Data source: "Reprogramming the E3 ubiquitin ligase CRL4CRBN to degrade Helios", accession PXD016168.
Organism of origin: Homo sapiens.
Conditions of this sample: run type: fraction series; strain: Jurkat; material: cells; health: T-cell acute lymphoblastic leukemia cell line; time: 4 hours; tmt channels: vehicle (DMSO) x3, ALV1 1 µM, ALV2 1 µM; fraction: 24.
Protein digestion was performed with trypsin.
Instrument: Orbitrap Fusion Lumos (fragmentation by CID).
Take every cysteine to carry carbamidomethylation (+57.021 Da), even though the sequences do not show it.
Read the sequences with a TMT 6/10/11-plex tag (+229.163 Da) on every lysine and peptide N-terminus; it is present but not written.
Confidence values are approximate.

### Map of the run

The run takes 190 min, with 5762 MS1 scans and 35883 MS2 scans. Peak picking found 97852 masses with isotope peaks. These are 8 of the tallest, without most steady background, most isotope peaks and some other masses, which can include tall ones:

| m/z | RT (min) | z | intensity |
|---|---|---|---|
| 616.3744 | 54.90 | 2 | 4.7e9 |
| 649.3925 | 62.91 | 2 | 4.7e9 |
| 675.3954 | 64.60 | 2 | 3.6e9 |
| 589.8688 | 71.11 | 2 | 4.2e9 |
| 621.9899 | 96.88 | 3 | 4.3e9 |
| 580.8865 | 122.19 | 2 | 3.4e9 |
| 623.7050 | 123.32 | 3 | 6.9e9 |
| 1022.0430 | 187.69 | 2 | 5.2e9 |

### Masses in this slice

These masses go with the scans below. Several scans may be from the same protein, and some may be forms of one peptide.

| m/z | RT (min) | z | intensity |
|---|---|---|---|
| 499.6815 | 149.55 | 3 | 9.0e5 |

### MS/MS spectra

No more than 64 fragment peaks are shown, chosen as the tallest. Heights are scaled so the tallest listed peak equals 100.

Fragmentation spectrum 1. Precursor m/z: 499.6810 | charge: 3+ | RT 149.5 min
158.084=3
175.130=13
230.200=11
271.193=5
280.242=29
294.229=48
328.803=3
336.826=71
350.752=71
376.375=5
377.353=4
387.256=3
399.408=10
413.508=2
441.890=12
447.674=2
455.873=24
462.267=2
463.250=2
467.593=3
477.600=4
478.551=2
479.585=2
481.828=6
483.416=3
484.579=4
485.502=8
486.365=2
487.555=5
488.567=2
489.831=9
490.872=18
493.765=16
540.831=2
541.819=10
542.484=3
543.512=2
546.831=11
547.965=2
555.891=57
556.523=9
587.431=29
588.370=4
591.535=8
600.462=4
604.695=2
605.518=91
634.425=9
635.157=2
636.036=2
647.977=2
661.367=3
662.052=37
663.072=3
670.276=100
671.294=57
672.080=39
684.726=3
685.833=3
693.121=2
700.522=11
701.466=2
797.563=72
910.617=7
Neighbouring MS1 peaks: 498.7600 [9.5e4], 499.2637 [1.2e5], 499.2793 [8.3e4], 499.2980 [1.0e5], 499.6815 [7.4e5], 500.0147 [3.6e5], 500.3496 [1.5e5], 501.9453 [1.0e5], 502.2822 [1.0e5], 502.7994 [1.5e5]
Peptide call: KIPISLVLR
Match confidence: highly likely
Protein: Serine/threonine-protein kinase OSR1 (OXSR1, O95747)
Peaks accounted for: 294.229: b1^2 | 350.752: b2^2 | 387.256: y3 | 555.891: b6^2 | 587.431: b1 | 700.522: b2 | 797.563: b3 | 910.617: b4

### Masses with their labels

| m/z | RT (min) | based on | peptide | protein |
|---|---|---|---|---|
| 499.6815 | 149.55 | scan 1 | KIPISLVLR | OXSR1 |